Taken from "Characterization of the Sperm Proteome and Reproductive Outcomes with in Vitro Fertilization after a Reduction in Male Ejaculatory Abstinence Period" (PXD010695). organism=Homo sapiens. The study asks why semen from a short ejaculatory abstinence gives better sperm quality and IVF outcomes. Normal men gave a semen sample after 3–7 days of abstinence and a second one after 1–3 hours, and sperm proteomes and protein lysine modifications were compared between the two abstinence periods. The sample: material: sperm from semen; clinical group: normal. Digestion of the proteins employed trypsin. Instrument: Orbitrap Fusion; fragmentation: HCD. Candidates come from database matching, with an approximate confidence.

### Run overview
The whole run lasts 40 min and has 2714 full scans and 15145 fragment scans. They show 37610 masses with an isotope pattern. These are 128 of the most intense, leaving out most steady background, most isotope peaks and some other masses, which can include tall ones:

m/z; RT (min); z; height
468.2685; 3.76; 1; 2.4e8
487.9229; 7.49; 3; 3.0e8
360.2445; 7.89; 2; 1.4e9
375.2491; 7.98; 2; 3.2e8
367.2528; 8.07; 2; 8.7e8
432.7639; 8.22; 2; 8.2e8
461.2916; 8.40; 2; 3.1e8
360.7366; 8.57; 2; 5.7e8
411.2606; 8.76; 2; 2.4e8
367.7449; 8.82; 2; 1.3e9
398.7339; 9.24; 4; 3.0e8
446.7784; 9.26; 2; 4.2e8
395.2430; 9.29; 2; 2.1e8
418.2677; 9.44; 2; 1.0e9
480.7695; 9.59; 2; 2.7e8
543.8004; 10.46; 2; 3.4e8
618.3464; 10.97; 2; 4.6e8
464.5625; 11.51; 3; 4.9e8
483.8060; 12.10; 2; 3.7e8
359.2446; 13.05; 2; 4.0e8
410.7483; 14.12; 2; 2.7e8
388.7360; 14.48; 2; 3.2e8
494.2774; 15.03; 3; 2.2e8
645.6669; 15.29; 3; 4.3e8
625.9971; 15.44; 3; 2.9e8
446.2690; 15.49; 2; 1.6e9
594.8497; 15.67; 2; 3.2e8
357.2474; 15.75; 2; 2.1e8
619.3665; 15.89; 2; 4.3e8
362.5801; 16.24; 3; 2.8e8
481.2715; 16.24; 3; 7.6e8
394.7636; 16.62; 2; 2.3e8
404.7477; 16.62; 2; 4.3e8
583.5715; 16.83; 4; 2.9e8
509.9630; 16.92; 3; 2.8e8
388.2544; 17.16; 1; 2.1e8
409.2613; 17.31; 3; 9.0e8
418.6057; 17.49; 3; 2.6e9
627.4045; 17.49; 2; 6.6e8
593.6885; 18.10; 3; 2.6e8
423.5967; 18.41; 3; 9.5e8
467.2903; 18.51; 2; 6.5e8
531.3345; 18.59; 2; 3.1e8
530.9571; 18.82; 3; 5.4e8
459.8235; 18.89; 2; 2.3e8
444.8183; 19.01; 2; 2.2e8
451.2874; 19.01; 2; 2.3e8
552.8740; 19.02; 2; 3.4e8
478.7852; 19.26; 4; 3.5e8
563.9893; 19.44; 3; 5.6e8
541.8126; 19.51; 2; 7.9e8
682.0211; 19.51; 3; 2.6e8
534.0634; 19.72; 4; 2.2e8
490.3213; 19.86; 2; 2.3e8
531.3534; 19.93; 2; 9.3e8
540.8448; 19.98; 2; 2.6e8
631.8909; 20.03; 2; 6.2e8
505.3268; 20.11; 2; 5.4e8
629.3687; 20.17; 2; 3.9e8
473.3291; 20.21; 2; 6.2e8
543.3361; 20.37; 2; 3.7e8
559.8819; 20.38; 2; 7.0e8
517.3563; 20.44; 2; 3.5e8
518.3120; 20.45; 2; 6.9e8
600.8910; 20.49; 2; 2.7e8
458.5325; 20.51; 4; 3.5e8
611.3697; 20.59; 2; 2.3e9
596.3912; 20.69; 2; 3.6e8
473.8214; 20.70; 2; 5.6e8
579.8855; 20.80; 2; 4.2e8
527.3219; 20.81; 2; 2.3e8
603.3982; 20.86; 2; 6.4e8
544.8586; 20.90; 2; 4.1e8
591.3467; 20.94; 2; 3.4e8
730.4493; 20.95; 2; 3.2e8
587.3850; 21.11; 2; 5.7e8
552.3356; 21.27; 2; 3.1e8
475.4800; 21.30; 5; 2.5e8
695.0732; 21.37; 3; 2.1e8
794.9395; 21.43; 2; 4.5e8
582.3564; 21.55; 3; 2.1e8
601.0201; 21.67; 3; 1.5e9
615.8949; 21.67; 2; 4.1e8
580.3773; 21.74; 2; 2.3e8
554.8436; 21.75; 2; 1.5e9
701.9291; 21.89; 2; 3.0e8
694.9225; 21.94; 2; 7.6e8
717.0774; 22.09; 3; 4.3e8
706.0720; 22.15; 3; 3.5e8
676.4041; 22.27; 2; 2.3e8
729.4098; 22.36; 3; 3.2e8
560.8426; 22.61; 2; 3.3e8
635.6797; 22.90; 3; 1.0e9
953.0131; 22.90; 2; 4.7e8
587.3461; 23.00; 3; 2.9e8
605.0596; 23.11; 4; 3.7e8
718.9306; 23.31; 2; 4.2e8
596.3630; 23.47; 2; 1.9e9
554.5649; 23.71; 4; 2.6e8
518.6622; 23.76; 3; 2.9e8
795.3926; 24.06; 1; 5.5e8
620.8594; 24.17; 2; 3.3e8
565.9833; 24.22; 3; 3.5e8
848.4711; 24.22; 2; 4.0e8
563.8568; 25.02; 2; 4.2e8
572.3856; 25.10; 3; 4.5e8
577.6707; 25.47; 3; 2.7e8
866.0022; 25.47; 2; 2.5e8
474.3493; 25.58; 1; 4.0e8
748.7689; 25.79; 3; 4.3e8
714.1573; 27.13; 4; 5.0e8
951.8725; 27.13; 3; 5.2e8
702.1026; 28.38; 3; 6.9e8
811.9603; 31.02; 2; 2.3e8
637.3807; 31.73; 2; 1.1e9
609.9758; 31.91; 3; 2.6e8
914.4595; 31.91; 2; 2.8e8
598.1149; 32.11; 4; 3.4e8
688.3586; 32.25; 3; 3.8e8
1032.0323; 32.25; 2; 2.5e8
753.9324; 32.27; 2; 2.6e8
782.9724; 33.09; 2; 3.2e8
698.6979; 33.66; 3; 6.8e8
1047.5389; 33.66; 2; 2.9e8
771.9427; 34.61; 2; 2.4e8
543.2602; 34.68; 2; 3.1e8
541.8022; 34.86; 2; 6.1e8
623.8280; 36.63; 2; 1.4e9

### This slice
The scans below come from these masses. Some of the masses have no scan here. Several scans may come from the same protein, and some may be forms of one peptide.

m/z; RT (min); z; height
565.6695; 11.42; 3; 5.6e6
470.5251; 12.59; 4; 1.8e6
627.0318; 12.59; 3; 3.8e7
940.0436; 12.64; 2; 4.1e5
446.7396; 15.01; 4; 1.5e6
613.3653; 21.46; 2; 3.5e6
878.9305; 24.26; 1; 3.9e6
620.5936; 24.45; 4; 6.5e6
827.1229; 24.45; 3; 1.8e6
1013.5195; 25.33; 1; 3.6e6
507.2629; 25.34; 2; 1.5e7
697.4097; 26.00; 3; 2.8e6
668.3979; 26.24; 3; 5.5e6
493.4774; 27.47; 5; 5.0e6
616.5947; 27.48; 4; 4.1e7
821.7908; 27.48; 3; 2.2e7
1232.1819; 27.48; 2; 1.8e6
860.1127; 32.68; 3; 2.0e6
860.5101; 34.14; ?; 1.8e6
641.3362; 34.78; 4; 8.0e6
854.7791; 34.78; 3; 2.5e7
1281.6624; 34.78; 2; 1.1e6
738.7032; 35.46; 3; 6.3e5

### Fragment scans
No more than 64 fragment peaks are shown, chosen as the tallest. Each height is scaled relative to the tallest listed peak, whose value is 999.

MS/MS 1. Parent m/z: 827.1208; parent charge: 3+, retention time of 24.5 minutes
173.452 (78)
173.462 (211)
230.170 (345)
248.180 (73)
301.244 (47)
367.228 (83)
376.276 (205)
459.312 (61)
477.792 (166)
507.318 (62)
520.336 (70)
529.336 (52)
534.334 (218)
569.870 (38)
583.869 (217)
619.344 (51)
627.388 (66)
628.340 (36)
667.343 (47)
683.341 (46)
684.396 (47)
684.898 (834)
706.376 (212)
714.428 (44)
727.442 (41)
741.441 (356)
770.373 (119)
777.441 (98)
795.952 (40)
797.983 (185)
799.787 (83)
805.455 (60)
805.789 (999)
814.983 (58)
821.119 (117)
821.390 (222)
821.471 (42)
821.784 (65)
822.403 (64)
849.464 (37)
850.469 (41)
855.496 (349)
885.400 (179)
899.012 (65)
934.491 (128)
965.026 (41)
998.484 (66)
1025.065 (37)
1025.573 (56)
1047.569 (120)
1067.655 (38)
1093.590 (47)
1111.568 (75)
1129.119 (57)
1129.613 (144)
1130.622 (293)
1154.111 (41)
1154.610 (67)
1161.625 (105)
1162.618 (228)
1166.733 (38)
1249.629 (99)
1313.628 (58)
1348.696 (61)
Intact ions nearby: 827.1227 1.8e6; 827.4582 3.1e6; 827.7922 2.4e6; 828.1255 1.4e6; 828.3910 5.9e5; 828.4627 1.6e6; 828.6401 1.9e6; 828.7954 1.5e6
Leading candidate: [+229.1629]-HTK[+229.1629]EIVSDLIDSC[+57.0215]M[+15.9949]K[+229.1629] - 0.99
Ions assigned:
- cleaved tag, 230.170
- b1, 367.228
- y1, 376.276
- y2-64, 459.312
- b4(2+), 477.792
- b5(2+), 534.334
- b6(2+), 583.869
- y3-64, 619.344
- b7(2+), 627.388
- y3, 683.341
- b8(2+), 684.898
- y4-64, 706.376
- b9(2+), 741.441
- y4, 770.373
- b10(2+), 797.983
- parent-64(3+), 805.789
- parent-18(3+), 821.119
- b11(2+), 855.496
- y5, 885.400
- b12(2+), 899.012
- y6-64, 934.491
- y6, 998.484
- y7-64, 1047.569
- b5, 1067.655
- y7, 1111.568
- b6, 1166.733
- y9-64, 1249.629
- y9, 1313.628
- y10-64, 1348.696

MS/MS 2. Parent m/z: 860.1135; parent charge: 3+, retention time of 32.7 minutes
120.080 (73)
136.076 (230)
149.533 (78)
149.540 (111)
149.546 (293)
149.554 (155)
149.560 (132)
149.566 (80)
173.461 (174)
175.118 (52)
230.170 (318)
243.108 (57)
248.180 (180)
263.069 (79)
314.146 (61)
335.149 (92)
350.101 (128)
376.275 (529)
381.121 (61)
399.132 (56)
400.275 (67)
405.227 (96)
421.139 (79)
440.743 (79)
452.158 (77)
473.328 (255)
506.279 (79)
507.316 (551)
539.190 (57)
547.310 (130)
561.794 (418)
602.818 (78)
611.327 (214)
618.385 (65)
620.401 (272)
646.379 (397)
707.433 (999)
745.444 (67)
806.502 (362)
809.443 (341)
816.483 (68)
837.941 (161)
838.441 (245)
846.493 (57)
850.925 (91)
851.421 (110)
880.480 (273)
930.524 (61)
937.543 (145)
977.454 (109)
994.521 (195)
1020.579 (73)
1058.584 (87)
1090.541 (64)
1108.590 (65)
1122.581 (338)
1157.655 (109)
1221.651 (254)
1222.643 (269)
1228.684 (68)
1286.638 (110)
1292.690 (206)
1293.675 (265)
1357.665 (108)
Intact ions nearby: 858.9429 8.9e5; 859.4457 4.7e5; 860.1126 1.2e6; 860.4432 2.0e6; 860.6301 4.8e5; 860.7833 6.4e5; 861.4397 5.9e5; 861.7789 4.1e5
Leading candidate: [+229.1629]-GLM[+15.9949]VYANQVASDM[+15.9949]MVSLMK[+229.1629] - 0.95
Ions assigned:
- Imm-Y, 136.076
- cleaved tag, 230.170
- internal-NQ, 243.108
- internal-DM[+15.9949], 263.069
- internal-ANQ, 314.146
- internal-SDM[+15.9949], 350.101
- y1, 376.275
- b2, 400.275
- internal-ASDM[+15.9949], 421.139
- y2, 507.316
- b3, 547.310
- a4, 618.385
- y3, 620.401
- b4, 646.379
- y4, 707.433
- b5-64, 745.444
- y5, 806.502
- b5, 809.443
- b6-64, 816.483
- b6, 880.480
- b7-64, 930.524
- y6, 937.543
- b7, 994.521
- y7-64, 1020.579
- b8-64, 1058.584
- b8, 1122.581
- b9-64, 1157.655
- b9, 1221.651
- y9-64, 1222.643
- b10-64, 1228.684
- y9, 1286.638
- b10, 1292.690
- y10-64, 1293.675
- y10, 1357.665

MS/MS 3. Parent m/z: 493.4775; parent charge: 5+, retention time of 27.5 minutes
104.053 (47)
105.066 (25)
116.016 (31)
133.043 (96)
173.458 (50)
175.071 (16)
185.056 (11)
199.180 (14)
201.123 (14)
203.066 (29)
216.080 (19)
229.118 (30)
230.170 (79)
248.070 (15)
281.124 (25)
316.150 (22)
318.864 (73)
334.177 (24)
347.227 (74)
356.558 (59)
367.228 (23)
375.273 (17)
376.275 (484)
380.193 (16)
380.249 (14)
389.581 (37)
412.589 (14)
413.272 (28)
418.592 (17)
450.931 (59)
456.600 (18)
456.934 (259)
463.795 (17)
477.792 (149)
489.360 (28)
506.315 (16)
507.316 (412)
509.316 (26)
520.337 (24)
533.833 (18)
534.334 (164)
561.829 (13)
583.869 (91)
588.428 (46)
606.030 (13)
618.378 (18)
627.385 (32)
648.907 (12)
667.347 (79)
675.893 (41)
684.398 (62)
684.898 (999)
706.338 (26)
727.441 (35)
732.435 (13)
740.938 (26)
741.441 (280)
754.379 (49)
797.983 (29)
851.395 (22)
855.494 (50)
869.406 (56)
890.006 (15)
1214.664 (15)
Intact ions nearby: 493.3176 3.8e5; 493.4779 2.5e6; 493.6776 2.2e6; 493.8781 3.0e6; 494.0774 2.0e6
Compared with scan 1, the neutral mass is about 15.99 Da lighter. Recurring here: that scan's b5(2+), b6(2+), b7(2+), b8(2+), b9(2+), b10(2+), b11(2+) and y1. Shifted by that mass: scan 1's y3 to 667.347, y4 to 754.379, y5 to 869.406.
Leading candidate: [+229.1629]-HTK[+229.1629]EIVSDLIDSC[+57.0215]MK[+229.1629] - 0.99
Ions assigned:
- Imm-M, 104.053
- Imm-C(cam), 133.043
- internal-SD-28, 175.071
- internal-SD-18, 185.056
- internal-DL-28, 201.123
- internal-SD, 203.066
- internal-DL, 229.118
- cleaved tag, 230.170
- internal-SC[+57.0215], 248.070
- internal-SDL, 316.150
- b4(3+), 318.864
- y3(2+), 334.177
- b5(3+), 356.558
- b1, 367.228
- y1, 376.275
- b6(3+), 389.581
- b3(2+), 413.272
- b7(3+), 418.592
- b8(3+), 456.934
- b4(2+), 477.792
- y2, 507.316
- b5(2+), 534.334
- b6(2+), 583.869
- b7-18(2+), 618.378
- b7(2+), 627.385
- y3, 667.347
- b8-18(2+), 675.893
- b8(2+), 684.898
- b9-18(2+), 732.435
- b9(2+), 741.441
- y4, 754.379
- b10(2+), 797.983
- y5-18, 851.395
- b11(2+), 855.494
- y5, 869.406
- b12-18(2+), 890.006

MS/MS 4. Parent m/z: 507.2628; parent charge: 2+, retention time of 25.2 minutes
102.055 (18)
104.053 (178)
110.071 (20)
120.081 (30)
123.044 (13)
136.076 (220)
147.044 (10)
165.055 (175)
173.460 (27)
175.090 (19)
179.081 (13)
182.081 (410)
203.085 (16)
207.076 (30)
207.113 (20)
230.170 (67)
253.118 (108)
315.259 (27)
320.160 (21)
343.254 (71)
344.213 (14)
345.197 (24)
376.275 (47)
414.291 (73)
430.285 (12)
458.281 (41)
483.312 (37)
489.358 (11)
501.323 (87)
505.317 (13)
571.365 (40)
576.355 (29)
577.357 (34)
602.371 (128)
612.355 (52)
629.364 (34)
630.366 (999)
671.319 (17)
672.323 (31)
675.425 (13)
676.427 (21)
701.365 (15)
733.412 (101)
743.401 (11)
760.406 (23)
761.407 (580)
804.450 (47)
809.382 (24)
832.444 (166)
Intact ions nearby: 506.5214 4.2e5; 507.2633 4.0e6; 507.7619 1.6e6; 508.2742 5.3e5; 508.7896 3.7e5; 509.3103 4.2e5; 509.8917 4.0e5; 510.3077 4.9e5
Leading candidate: [+229.1629]-IASEMAY - 0.99
Ions assigned:
- Imm-E, 102.055
- Imm-M, 104.053
- Imm-Y, 136.076
- internal-MA-28, 175.090
- y1, 182.081
- internal-MA, 203.085
- cleaved tag, 230.170
- y2, 253.118
- a1, 315.259
- b1, 343.254
- b2, 414.291
- b3-18, 483.312
- b3, 501.323
- a4, 602.371
- b4-18, 612.355
- b4, 630.366
- a5, 733.412
- b5-18, 743.401
- b5, 761.407
- a6, 804.450
- b6, 832.444

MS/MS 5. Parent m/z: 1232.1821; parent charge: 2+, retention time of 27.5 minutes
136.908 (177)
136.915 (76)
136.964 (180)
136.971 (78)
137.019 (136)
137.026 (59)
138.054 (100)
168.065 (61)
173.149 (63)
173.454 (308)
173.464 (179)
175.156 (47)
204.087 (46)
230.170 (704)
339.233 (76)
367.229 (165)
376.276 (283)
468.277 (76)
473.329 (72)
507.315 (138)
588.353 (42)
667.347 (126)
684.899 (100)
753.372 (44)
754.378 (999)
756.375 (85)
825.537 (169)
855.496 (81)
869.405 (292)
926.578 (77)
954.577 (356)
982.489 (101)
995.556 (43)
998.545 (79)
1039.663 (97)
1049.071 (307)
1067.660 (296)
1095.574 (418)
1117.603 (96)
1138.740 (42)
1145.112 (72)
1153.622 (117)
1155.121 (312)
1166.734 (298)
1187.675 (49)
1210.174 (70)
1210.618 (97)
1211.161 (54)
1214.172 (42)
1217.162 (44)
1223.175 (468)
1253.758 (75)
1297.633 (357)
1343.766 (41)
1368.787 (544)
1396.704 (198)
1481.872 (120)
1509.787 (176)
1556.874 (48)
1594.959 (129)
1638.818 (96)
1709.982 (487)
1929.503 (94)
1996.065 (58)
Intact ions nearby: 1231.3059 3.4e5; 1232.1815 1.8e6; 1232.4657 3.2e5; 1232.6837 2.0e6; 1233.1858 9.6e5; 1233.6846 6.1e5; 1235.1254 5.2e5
Same neutral mass as scan 3, at another charge and at about the same time. The peaks in common include scan 3's b1, b8(2+), b11(2+), y1, y2, y3, y4 and y5.
Leading candidate: [+229.1629]-HTK[+229.1629]EIVSDLIDSC[+57.0215]MK[+229.1629] - 0.99
Ions assigned:
- cleaved tag, 230.170
- a1, 339.233
- b1, 367.229
- y1, 376.276
- b2, 468.277
- y2, 507.315
- internal-TK[+229.1629]E, 588.353
- y3, 667.347
- b8(2+), 684.899
- y4, 754.378
- b3, 825.537
- b11(2+), 855.496
- y5, 869.405
- a4, 926.578
- b4, 954.577
- y6, 982.489
- y13(2+), 998.545
- a5, 1039.663
- y14(2+), 1049.071
- b5, 1067.660
- y7, 1095.574
- a6, 1138.740
- b6, 1166.734
- parent-18(2+), 1223.175
- b7, 1253.758
- y9, 1297.633
- b8, 1368.787
- y10, 1396.704
- b9, 1481.872
- y11, 1509.787
- b10, 1594.959
- y12, 1638.818
- b11, 1709.982

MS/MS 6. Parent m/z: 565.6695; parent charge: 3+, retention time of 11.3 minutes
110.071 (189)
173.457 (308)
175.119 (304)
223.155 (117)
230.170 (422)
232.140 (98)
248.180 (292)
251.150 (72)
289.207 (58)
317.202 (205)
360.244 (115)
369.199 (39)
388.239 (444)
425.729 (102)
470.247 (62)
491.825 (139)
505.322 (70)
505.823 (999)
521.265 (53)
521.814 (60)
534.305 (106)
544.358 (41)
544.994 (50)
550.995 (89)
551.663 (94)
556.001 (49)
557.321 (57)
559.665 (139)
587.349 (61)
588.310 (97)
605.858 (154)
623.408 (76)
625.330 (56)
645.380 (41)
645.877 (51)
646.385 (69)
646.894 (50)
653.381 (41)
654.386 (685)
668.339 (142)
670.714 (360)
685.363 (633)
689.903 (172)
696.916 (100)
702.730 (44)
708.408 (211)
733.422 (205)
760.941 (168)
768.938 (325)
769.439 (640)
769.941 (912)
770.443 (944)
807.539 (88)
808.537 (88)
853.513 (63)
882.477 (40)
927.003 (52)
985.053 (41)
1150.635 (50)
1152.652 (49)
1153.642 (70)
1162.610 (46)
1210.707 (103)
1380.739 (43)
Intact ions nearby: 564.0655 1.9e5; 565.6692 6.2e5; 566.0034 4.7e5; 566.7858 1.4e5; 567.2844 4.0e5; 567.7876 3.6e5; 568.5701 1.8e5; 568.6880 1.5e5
Leading candidate: [+229.1629]-SAPPAK[+229.1629]PPSTQR - 0.99
Ions assigned:
- y1, 175.119
- cleaved tag, 230.170
- a1, 289.207
- b1, 317.202
- a2, 360.244
- b2, 388.239
- b6(2+), 505.823
- y7(2+), 521.814
- parent-18(3+), 559.665
- y5, 588.310
- y9(2+), 605.858
- internal-PPAK[+229.1629], 623.408
- y10-18(2+), 645.380
- y10-17(2+), 645.877
- b5, 653.381
- y10(2+), 654.386
- y6-17, 668.339
- y6, 685.363
- y11(2+), 689.903
- b10(2+), 696.916
- b11(2+), 760.941
- y9, 1210.707

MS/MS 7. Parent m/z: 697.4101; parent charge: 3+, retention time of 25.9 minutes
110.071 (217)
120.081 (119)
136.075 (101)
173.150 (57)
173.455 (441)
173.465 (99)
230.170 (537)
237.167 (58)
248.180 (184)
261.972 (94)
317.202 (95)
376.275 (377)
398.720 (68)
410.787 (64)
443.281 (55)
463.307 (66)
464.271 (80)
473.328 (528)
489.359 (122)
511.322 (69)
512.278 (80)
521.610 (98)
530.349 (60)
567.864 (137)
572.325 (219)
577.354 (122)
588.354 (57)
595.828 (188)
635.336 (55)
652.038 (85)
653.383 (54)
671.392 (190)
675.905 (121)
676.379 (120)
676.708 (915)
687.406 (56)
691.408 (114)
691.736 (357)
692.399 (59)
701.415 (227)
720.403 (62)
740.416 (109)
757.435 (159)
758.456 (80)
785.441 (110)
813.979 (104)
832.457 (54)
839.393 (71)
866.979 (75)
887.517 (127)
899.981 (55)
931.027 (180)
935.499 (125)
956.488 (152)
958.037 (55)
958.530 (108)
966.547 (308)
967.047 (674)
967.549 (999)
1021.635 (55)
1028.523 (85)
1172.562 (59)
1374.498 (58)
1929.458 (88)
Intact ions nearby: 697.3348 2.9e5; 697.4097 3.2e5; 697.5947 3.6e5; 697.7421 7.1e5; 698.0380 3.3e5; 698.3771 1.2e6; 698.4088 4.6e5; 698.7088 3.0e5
Leading candidate: [+229.1629]-SFLYSELSNK[+229.1629]SK[+229.1629] - 0.99
Ions assigned:
- Imm-F, 120.081
- Imm-Y, 136.075
- cleaved tag, 230.170
- b1, 317.202
- y1, 376.275
- y3(2+), 410.787
- y2, 463.307
- b2, 464.271
- y5(2+), 511.322
- y6(2+), 567.864
- b3, 577.354
- y8(2+), 675.905
- parent-18(3+), 691.408
- parent-17(3+), 691.736
- b4, 740.416
- y9(2+), 757.435
- y10(2+), 813.979
- y11(2+), 887.517
- b6, 956.488
- y5, 1021.635

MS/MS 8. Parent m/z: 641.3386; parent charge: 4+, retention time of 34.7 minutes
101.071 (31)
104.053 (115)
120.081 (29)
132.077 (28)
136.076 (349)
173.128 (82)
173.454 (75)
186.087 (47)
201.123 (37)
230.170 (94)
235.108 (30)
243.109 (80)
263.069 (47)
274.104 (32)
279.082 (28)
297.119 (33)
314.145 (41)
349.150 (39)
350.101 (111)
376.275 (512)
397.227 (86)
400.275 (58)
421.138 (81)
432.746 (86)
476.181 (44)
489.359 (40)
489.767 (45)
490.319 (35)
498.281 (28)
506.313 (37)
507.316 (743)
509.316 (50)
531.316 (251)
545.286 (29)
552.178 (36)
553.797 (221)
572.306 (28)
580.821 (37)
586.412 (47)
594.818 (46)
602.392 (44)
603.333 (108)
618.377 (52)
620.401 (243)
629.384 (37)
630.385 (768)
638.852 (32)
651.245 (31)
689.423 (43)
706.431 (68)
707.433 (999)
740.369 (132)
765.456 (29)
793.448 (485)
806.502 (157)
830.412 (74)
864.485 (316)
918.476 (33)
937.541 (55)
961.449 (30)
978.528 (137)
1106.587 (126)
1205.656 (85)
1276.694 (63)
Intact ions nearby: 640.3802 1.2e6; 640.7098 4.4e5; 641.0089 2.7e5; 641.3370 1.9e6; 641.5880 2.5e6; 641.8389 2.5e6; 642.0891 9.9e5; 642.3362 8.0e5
Against scan 2, this peptide measures about 15.99 Da lighter. Shared peaks include that scan's b2, y1, y2, y3, y4, y5 and y6. Moved by the same mass: scan 2's b3 to 531.316, b4 to 630.385, b5 to 793.448, b6 to 864.485, b7 to 978.528.
Leading candidate: [+229.1629]-GLMVYANQVASDM[+15.9949]MVSLMK[+229.1629] - 0.90 / [+229.1629]-GLMVYANQVASDMM[+15.9949]VSLMK[+229.1629] - 0.05
Ions assigned for the first candidate:
- Imm-Q, 101.071
- Imm-M, 104.053
- Imm-Y, 136.076
- internal-SL-28, 173.128
- internal-AN, 186.087
- internal-SL, 201.123
- cleaved tag, 230.170
- internal-YA, 235.108
- internal-NQ, 243.109
- internal-DM[+15.9949], 263.069
- internal-ASD, 274.104
- internal-M[+15.9949]M, 279.082
- internal-ANQ, 314.145
- internal-YAN, 349.150
- internal-SDM[+15.9949], 350.101
- y1, 376.275
- b2, 400.275
- internal-ASDM[+15.9949], 421.138
- y2, 507.316
- b3, 531.316
- y3-18, 602.392
- y3, 620.401
- b4, 630.385
- y4-18, 689.423
- y4, 707.433
- a5, 765.456
- b5, 793.448
- y5, 806.502
- b6, 864.485
- y6, 937.541
- b7, 978.528
- b8, 1106.587
- b9, 1205.656
- b10, 1276.694

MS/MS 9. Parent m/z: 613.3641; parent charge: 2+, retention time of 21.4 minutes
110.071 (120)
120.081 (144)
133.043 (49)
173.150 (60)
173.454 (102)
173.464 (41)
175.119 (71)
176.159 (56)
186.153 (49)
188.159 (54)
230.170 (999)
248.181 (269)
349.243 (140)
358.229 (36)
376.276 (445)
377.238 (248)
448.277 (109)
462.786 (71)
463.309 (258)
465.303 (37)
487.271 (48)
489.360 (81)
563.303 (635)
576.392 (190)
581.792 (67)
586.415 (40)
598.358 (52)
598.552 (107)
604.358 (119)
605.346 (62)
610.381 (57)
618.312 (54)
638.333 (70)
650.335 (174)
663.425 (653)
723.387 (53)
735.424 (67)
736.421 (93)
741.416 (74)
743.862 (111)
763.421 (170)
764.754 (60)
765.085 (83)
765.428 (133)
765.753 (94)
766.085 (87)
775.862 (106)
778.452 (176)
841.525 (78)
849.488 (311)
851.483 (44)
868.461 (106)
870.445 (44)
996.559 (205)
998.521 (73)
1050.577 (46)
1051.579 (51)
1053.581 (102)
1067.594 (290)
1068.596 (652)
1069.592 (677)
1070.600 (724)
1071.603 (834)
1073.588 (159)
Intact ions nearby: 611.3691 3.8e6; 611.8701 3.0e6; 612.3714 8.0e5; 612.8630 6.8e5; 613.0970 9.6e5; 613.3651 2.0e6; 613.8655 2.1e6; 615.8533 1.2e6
Leading candidate: [+229.1629]-FADSISK[+229.1629] - 0.99
Ions assigned:
- Imm-F, 120.081
- cleaved tag, 230.170
- a1, 349.243
- y1, 376.276
- b1, 377.238
- b2, 448.277
- y2, 463.309
- b3, 563.303
- y3, 576.392
- parent-18(2+), 604.358
- b4, 650.335
- y4, 663.425
- a5, 735.424
- b5, 763.421
- y5, 778.452
- y6, 849.488

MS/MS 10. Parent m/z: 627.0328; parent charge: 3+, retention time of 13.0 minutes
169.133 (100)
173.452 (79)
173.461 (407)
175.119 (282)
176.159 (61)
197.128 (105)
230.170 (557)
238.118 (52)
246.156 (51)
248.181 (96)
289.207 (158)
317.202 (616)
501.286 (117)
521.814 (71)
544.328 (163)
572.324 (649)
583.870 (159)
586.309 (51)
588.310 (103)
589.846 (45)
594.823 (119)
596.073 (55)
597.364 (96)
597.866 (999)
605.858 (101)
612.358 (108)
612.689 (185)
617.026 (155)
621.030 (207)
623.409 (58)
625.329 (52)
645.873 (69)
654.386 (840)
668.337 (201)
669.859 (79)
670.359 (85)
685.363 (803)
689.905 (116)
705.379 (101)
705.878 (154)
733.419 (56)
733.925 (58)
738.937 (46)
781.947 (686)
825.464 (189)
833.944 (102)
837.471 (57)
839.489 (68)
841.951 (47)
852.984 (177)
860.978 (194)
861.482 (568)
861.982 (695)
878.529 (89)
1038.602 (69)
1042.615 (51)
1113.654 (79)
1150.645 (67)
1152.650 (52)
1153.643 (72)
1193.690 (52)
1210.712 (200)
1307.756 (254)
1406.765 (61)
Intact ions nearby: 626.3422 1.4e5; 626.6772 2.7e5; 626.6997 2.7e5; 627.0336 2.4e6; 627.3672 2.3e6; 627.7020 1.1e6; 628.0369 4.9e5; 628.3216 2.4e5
Compared with scan 6, the neutral mass is about 184.09 Da heavier. Shared peaks include that scan's y1, y5, y6, y7(2+), y9, y9(2+), y10(2+) and y11(2+). Shifted by that mass, divided by the ion's charge: scan 6's b2 to 572.324 (b4 here), b5 to 837.471 (b7 here), b6(2+) to 597.866 (b8(2+) here), b11(2+) to 852.984 (b13(2+) here).
Leading candidate: [+229.1629]-SPSAPPAK[+229.1629]PPSTQR - 0.99
Ions assigned:
- y1, 175.119
- cleaved tag, 230.170
- a1, 289.207
- b1, 317.202
- b3, 501.286
- y7(2+), 521.814
- a4, 544.328
- b4, 572.324
- y5, 588.310
- b8(2+), 597.866
- y9(2+), 605.858
- parent-18(3+), 621.030
- internal-PPAK[+229.1629], 623.409
- y10-17(2+), 645.873
- y10(2+), 654.386
- y6-17, 668.337
- y6, 685.363
- y11(2+), 689.905
- y12(2+), 733.419
- y12(2+) 13C, 733.925
- y13(2+), 781.947
- b7, 837.471
- b13(2+), 852.984
- y7, 1042.615
- y8, 1113.654
- y9-17, 1193.690
- y9, 1210.712
- y10, 1307.756

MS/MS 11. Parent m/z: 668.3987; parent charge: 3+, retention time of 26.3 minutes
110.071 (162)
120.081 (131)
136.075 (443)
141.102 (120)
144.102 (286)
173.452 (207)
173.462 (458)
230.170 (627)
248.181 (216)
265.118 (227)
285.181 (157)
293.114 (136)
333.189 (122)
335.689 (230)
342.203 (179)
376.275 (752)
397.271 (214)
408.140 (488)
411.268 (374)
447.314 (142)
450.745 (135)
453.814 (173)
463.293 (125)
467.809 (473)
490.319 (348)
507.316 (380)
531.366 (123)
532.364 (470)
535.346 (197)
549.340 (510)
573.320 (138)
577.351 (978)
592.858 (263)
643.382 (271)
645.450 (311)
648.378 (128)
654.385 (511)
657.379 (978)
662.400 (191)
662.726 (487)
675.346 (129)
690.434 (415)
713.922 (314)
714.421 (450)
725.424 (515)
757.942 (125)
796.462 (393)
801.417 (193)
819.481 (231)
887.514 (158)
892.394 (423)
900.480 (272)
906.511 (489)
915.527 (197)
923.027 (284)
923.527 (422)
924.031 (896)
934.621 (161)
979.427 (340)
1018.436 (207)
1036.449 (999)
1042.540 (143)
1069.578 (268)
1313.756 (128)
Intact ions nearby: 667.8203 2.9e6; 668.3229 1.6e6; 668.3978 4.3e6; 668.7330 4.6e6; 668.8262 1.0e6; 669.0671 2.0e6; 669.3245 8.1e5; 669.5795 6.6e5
Leading candidate: [+229.1629]-K[+229.1629]SFLYSELSNK[+229.1629] - 0.99
Ions assigned:
- Imm-F, 120.081
- Imm-Y, 136.075
- cleaved tag, 230.170
- y1, 376.275
- b3(2+), 411.268
- b4(2+), 467.809
- y2, 490.319
- b5(2+), 549.340
- y3, 577.351
- b6(2+), 592.858
- b7-18(2+), 648.378
- b7(2+), 657.379
- parent-18(3+), 662.400
- parent-17(3+), 662.726
- y4, 690.434
- b8(2+), 713.922
- b8(2+) 13C, 714.421
- y5, 819.481
- y6, 906.511
- b4, 934.621
- y7, 1069.578
- b7, 1313.756

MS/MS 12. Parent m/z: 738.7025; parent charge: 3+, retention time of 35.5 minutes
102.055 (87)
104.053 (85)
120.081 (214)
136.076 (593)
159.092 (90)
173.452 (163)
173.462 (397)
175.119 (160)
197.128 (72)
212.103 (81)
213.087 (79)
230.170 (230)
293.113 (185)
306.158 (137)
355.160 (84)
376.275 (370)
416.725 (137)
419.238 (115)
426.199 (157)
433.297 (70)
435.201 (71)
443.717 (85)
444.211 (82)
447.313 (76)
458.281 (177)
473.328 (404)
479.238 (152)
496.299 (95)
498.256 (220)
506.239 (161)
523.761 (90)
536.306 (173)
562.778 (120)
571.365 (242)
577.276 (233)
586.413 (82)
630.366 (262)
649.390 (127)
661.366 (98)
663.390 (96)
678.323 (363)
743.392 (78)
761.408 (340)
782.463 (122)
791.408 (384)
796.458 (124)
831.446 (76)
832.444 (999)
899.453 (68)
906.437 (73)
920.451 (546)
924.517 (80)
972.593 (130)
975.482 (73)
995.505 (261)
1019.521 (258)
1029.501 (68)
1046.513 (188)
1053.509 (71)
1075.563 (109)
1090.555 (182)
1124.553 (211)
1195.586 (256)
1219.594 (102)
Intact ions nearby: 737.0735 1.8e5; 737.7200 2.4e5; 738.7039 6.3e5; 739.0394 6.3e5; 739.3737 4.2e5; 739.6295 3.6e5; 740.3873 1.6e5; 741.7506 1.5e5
Against scan 4, the neutral mass is about 1200.57 Da heavier. Recurring here: scan 4's b4, b5 and b6.
Leading candidate: [+229.1629]-IASEMAYEAVELTAAEMR - 0.99
Ions assigned:
- Imm-E, 102.055
- Imm-M, 104.053
- Imm-Y, 136.076
- y1, 175.119
- cleaved tag, 230.170
- internal-YE, 293.113
- y2, 306.158
- y3, 435.201
- a3, 473.328
- y4, 506.239
- y5, 577.276
- b4, 630.366
- y6, 678.323
- b5-18, 743.392
- b5, 761.408
- y7, 791.408
- b6, 832.444
- y8, 920.451
- b7, 995.505
- y9, 1019.521
- y10, 1090.555
- b8, 1124.553
- b9, 1195.586
- y11, 1219.594

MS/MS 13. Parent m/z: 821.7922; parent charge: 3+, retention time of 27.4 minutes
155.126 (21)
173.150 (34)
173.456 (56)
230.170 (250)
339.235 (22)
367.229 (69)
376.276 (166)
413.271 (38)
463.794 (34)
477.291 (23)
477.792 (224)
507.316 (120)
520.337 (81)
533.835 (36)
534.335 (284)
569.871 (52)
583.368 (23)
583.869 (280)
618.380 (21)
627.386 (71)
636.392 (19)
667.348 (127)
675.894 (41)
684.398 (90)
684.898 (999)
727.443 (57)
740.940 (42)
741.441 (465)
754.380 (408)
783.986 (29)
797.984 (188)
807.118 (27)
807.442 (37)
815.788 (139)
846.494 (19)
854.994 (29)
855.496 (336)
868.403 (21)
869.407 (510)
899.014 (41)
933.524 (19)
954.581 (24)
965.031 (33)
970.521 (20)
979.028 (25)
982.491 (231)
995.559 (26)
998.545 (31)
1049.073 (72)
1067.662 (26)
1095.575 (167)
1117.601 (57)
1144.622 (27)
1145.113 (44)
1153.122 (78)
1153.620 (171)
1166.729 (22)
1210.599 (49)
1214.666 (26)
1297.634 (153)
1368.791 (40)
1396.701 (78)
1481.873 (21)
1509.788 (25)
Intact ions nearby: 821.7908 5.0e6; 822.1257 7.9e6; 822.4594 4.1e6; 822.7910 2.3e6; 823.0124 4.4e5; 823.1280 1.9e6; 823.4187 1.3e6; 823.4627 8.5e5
The same neutral mass as scan 3, at another charge and at about the same time. Recurring here: that scan's b9(2+), b10(2+), b11(2+), y1, y2, y3, y4 and y5.
Leading candidate: [+229.1629]-HTK[+229.1629]EIVSDLIDSC[+57.0215]MK[+229.1629] - 0.99
Ions assigned:
- cleaved tag, 230.170
- a1, 339.235
- b1, 367.229
- y1, 376.276
- b3(2+), 413.271
- b4(2+), 477.792
- y2, 507.316
- b5(2+), 534.335
- b6(2+), 583.869
- b7-18(2+), 618.380
- b7(2+), 627.386
- y3, 667.348
- b8-18(2+), 675.894
- b8(2+), 684.898
- b9(2+), 741.441
- y4, 754.380
- b10(2+), 797.984
- parent-18(3+), 815.788
- b11-18(2+), 846.494
- b11(2+), 855.496
- y5, 869.407
- b12(2+), 899.014
- b4, 954.581
- b13-17(2+), 970.521
- b13(2+), 979.028
- y6, 982.491
- y13(2+), 998.545
- y14(2+), 1049.073
- b5, 1067.662
- y7, 1095.575
- b6, 1166.729
- y8, 1210.599
- y9, 1297.634
- b8, 1368.791
- y10, 1396.701
- b9, 1481.873
- y11, 1509.788

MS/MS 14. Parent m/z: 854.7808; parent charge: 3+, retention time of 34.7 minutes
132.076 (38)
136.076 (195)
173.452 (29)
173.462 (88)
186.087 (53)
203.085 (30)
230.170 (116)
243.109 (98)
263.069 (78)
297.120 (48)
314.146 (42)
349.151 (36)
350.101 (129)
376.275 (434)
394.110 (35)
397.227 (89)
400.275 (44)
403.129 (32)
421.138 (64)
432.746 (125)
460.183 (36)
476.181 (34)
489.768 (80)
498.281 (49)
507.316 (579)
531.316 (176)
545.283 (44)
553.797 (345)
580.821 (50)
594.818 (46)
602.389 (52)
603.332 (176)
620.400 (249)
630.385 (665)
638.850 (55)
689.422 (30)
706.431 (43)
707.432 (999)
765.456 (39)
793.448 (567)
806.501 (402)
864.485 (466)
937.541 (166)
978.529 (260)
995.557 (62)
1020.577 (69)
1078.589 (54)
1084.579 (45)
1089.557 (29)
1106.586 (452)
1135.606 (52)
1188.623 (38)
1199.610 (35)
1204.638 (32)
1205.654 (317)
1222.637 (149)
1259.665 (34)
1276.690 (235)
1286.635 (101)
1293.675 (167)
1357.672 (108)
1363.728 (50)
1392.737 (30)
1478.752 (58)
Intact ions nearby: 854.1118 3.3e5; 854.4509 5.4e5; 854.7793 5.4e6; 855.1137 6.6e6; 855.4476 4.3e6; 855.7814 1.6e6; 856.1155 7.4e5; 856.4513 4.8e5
Same neutral mass as scan 8, in a different charge state and at about the same time. Shared peaks include that scan's b9, b10, y1, y2, y3, y4, y5 and y6.
Leading candidate: [+229.1629]-GLMVYANQVASDM[+15.9949]MVSLMK[+229.1629] - 0.95
Ions assigned:
- Imm-Y, 136.076
- internal-AN, 186.087
- cleaved tag, 230.170
- internal-NQ, 243.109
- internal-DM[+15.9949], 263.069
- internal-ANQ, 314.146
- internal-YAN, 349.151
- internal-SDM[+15.9949], 350.101
- y1, 376.275
- internal-DM[+15.9949]M, 394.110
- b2, 400.275
- internal-ASDM[+15.9949], 421.138
- y2, 507.316
- b3, 531.316
- y3-18, 602.389
- y3, 620.400
- b4, 630.385
- y4-18, 689.422
- y4, 707.432
- a5, 765.456
- b5, 793.448
- y5, 806.501
- b6, 864.485
- y6, 937.541
- b7, 978.529
- y7-64, 1020.577
- a8, 1078.589
- y7, 1084.579
- b8-17, 1089.557
- b8, 1106.586
- y8-64, 1135.606
- b9-17, 1188.623
- y8, 1199.610
- b9, 1205.654
- y9-64, 1222.637
- b10-17, 1259.665
- b10, 1276.690
- y9, 1286.635
- y10-64, 1293.675
- y10, 1357.672
- b11, 1363.728
- y11-64, 1392.737
- b12, 1478.752

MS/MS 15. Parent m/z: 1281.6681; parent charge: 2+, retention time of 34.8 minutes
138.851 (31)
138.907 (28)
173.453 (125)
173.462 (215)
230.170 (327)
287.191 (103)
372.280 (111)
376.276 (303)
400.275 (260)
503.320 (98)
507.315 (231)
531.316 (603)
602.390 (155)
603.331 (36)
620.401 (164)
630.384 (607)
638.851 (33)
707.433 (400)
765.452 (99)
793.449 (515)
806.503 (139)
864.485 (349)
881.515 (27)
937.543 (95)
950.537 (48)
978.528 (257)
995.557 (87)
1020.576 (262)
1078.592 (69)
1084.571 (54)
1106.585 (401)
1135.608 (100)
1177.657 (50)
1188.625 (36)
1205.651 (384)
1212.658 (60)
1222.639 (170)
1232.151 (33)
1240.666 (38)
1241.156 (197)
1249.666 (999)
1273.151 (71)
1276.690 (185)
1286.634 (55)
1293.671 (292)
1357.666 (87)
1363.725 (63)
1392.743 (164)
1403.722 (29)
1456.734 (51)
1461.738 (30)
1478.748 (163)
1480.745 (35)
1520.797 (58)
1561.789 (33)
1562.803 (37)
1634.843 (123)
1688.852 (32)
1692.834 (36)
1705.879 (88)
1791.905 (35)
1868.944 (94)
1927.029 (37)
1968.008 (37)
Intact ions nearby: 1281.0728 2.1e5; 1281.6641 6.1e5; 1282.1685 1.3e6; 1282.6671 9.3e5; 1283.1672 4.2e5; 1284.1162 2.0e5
The same neutral mass as scan 14, at another charge and at about the same time. Shared peaks include that scan's y2, y3, y4, y5, y6, y7, y9 and y10.
Leading candidate: [+229.1629]-GLMVYANQVASDM[+15.9949]MVSLMK[+229.1629] - 0.95
Ions assigned:
- cleaved tag, 230.170
- b1, 287.191
- a2, 372.280
- y1, 376.276
- b2, 400.275
- a3, 503.320
- y2, 507.315
- b3, 531.316
- y3-18, 602.390
- y3, 620.401
- b4, 630.384
- y4, 707.433
- a5, 765.452
- b5, 793.449
- y5, 806.503
- b6, 864.485
- y6, 937.543
- a7, 950.537
- b7, 978.528
- y7-64, 1020.576
- a8, 1078.592
- y7, 1084.571
- b8, 1106.585
- y8-64, 1135.608
- a9, 1177.657
- b9-17, 1188.625
- b9, 1205.651
- y9-64, 1222.639
- parent-64(2+), 1249.666
- parent-17(2+), 1273.151
- b10, 1276.690
- y9, 1286.634
- y10-64, 1293.671
- y10, 1357.666
- b11, 1363.725
- y11-64, 1392.743
- y11, 1456.734
- b12, 1478.748
- y12-64, 1520.797
- b13-64, 1561.789
- b13-64 13C, 1562.803
- y13-64, 1634.843
- b14-64, 1692.834
- y14-64, 1705.879
- b15-64, 1791.905
- y15-64, 1868.944
- y16-64, 1968.008

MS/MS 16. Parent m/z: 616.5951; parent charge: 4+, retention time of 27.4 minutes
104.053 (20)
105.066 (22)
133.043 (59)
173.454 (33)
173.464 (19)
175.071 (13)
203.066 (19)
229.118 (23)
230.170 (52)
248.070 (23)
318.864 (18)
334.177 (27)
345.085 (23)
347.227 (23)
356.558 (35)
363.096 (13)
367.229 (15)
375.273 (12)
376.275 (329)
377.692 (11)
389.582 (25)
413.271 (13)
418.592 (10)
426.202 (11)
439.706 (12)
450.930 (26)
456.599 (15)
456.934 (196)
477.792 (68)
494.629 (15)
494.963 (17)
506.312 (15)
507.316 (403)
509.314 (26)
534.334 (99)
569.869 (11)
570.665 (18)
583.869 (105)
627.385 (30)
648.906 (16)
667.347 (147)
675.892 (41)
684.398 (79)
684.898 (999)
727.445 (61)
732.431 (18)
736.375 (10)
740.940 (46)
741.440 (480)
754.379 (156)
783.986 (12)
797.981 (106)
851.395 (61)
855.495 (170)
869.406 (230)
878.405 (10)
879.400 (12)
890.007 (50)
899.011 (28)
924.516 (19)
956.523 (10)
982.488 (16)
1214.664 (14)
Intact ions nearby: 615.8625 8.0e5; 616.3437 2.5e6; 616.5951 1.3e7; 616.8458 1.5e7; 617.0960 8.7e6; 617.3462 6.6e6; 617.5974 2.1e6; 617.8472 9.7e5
Same neutral mass as scan 3, in a different charge state and at about the same time. Recurring here: scan 3's b10(2+), b11(2+), y1, y2, y3, y3(2+), y4 and y5.
Leading candidate: [+229.1629]-HTK[+229.1629]EIVSDLIDSC[+57.0215]MK[+229.1629] - 0.99
Ions assigned:
- Imm-M, 104.053
- Imm-C(cam), 133.043
- internal-SD-28, 175.071
- internal-SD, 203.066
- internal-DL, 229.118
- cleaved tag, 230.170
- internal-SC[+57.0215], 248.070
- b4(3+), 318.864
- y3(2+), 334.177
- internal-DSC[+57.0215]-18, 345.085
- b5(3+), 356.558
- internal-DSC[+57.0215], 363.096
- b1, 367.229
- y1, 376.275
- y4(2+), 377.692
- b6(3+), 389.582
- b3(2+), 413.271
- b7(3+), 418.592
- y5-18(2+), 426.202
- b8(3+), 456.934
- b4(2+), 477.792
- b9(3+), 494.629
- b9(3+) 13C, 494.963
- y2, 507.316
- b5(2+), 534.334
- b11(3+), 570.665
- b6(2+), 583.869
- b7(2+), 627.385
- y3, 667.347
- b8-18(2+), 675.892
- b8(2+), 684.898
- b9-18(2+), 732.431
- y4-18, 736.375
- b9(2+), 741.440
- y4, 754.379
- b10(2+), 797.981
- y5-18, 851.395
- b11(2+), 855.495
- y5, 869.406
- b12-18(2+), 890.007
- b12(2+), 899.011
- y6, 982.488

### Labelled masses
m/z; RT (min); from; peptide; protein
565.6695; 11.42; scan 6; [+229.1629]-SAPPAK[+229.1629]PPSTQR; AKAP4
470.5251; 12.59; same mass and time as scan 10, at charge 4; [+229.1629]-SPSAPPAK[+229.1629]PPSTQR; AKAP4
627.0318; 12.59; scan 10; [+229.1629]-SPSAPPAK[+229.1629]PPSTQR; AKAP4
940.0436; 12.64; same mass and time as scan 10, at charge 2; [+229.1629]-SPSAPPAK[+229.1629]PPSTQR; AKAP4
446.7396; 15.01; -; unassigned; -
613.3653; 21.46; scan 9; [+229.1629]-FADSISK[+229.1629]; AKAP4
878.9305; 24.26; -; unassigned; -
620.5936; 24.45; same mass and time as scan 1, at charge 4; [+229.1629]-HTK[+229.1629]EIVSDLIDSC[+57.0215]M[+15.9949]K[+229.1629]; AKAP4
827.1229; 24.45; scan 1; [+229.1629]-HTK[+229.1629]EIVSDLIDSC[+57.0215]M[+15.9949]K[+229.1629]; AKAP4
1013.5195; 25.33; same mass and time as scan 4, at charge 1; [+229.1629]-IASEMAY; AKAP4
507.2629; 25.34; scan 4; [+229.1629]-IASEMAY; AKAP4
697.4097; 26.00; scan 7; [+229.1629]-SFLYSELSNK[+229.1629]SK[+229.1629]; AKAP4
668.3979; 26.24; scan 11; [+229.1629]-K[+229.1629]SFLYSELSNK[+229.1629]; AKAP4
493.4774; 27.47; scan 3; [+229.1629]-HTK[+229.1629]EIVSDLIDSC[+57.0215]MK[+229.1629]; AKAP4
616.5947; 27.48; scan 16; [+229.1629]-HTK[+229.1629]EIVSDLIDSC[+57.0215]MK[+229.1629]; AKAP4
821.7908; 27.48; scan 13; [+229.1629]-HTK[+229.1629]EIVSDLIDSC[+57.0215]MK[+229.1629]; AKAP4
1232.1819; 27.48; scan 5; [+229.1629]-HTK[+229.1629]EIVSDLIDSC[+57.0215]MK[+229.1629]; AKAP4
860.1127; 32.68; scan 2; [+229.1629]-GLM[+15.9949]VYANQVASDM[+15.9949]MVSLMK[+229.1629]; AKAP4
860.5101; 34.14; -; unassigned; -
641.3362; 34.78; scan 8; [+229.1629]-GLMVYANQVASDM[+15.9949]MVSLMK[+229.1629] (site uncertain); AKAP4
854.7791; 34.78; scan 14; [+229.1629]-GLMVYANQVASDM[+15.9949]MVSLMK[+229.1629]; AKAP4
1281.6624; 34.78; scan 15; [+229.1629]-GLMVYANQVASDM[+15.9949]MVSLMK[+229.1629]; AKAP4
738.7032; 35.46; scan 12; [+229.1629]-IASEMAYEAVELTAAEMR; AKAP4

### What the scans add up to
- Scans 1, 2, 3, 4, 5, 6, 7, 8, 9, 10, 11, 12, 13, 14, 15 and 16: 9 peptides of A-kinase anchor protein 4 (AKAP4, Q5JQC9). These scans cover residues 190-203, 270-287, 299-311, 325-350 and 374-388 of its 854 residues.